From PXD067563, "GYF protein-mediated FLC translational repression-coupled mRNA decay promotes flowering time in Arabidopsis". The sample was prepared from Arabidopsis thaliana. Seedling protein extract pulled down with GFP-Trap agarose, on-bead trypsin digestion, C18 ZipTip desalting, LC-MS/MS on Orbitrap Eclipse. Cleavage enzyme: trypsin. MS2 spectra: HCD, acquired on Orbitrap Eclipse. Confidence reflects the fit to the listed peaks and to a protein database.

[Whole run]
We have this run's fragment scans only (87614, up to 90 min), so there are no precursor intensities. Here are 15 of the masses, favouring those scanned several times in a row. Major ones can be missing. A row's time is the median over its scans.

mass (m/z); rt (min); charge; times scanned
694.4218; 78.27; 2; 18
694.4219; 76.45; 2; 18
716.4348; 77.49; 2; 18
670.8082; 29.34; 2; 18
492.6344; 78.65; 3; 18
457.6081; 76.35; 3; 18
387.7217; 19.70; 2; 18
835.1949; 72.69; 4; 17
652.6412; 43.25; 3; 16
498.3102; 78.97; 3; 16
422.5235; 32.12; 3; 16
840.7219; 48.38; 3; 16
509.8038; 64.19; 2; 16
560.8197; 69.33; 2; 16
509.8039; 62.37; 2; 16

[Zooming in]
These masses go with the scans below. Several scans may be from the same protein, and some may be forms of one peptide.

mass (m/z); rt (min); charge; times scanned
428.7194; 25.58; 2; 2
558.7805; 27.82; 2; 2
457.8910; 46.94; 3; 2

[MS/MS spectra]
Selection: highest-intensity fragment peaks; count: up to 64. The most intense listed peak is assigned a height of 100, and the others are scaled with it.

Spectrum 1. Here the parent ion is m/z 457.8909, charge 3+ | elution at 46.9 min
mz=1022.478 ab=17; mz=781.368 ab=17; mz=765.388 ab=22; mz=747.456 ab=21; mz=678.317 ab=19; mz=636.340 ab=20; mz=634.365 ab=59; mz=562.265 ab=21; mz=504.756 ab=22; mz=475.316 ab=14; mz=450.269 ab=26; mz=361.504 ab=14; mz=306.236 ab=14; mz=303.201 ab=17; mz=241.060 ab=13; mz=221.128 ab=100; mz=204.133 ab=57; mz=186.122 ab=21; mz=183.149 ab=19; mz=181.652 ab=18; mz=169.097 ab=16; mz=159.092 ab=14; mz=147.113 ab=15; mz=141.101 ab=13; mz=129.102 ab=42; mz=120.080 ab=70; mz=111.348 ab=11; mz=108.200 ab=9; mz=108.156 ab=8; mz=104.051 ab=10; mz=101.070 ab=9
Identified fragments: {"y1+": 147.113, "y2+": 204.133, "y3+": 303.201, "y4+": 450.269, "y5+": 636.340, "y6+": 765.388, "y8++": 504.756, "y9++": 562.265, "y1-H2O+": 129.102, "y2-H2O+": 186.122, "a2+": 221.128, "immonium F": 120.080, "immonium W": 159.092}
Rank 1: TFDDKEWFVGK [high, 99%]
From: Polyadenylate-binding protein 8 (PAB8, Q9FXA2)

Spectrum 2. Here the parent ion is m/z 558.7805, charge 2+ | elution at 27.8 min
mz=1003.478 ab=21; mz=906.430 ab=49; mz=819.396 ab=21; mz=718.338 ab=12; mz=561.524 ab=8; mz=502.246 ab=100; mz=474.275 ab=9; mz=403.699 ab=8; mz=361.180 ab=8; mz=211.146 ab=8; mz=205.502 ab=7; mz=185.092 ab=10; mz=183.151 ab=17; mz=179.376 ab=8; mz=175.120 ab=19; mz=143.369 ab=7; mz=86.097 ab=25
Identified fragments: {"y1+": 175.120, "y3+": 361.180, "y4+": 474.275, "y6+": 718.338, "y7+": 819.396, "y8+": 906.430, "y9+": 1003.478, "y9++": 502.246, "b2+": 211.146, "a2+": 183.151, "int PS": 185.092, "immonium L/I": 86.097}
Rank 1: IPSTDEIADR [fairly high, 95%] / IPSSEEIADR [very low, 5%]
Different peptides fit this precursor.
From: 5-methyltetrahydropteroyltriglutamate--homocysteine methyltransferase 2 (MS2, Q9SRV5)

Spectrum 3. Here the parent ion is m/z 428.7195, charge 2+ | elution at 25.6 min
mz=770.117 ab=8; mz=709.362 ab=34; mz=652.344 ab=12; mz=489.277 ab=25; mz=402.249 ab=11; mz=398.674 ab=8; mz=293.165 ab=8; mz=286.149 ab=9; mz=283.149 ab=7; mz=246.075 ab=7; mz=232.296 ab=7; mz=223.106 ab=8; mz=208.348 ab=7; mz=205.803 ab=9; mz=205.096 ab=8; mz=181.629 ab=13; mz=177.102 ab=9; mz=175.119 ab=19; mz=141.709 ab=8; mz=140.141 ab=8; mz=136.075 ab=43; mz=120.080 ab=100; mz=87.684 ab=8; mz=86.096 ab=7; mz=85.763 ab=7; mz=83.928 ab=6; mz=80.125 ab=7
Identified fragments: {"y1+": 175.119, "y3+": 402.249, "y4+": 489.277, "y5+": 652.344, "y6+": 709.362, "b2+": 205.096, "y2-NH3+": 286.149, "a2+": 177.102, "immonium F": 120.080, "immonium Y": 136.075}
Rank 1: FGYSVQR [high, 99%]
From: Tetrapyrrole-binding protein, chloroplastic (GUN4, Q9LX31)

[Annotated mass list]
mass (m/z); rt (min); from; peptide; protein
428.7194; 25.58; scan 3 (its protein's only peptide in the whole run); FGYSVQR; GUN4 (rests on one peptide)
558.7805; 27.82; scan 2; IPSTDEIADR; MS2
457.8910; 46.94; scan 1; TFDDKEWFVGK; PAB8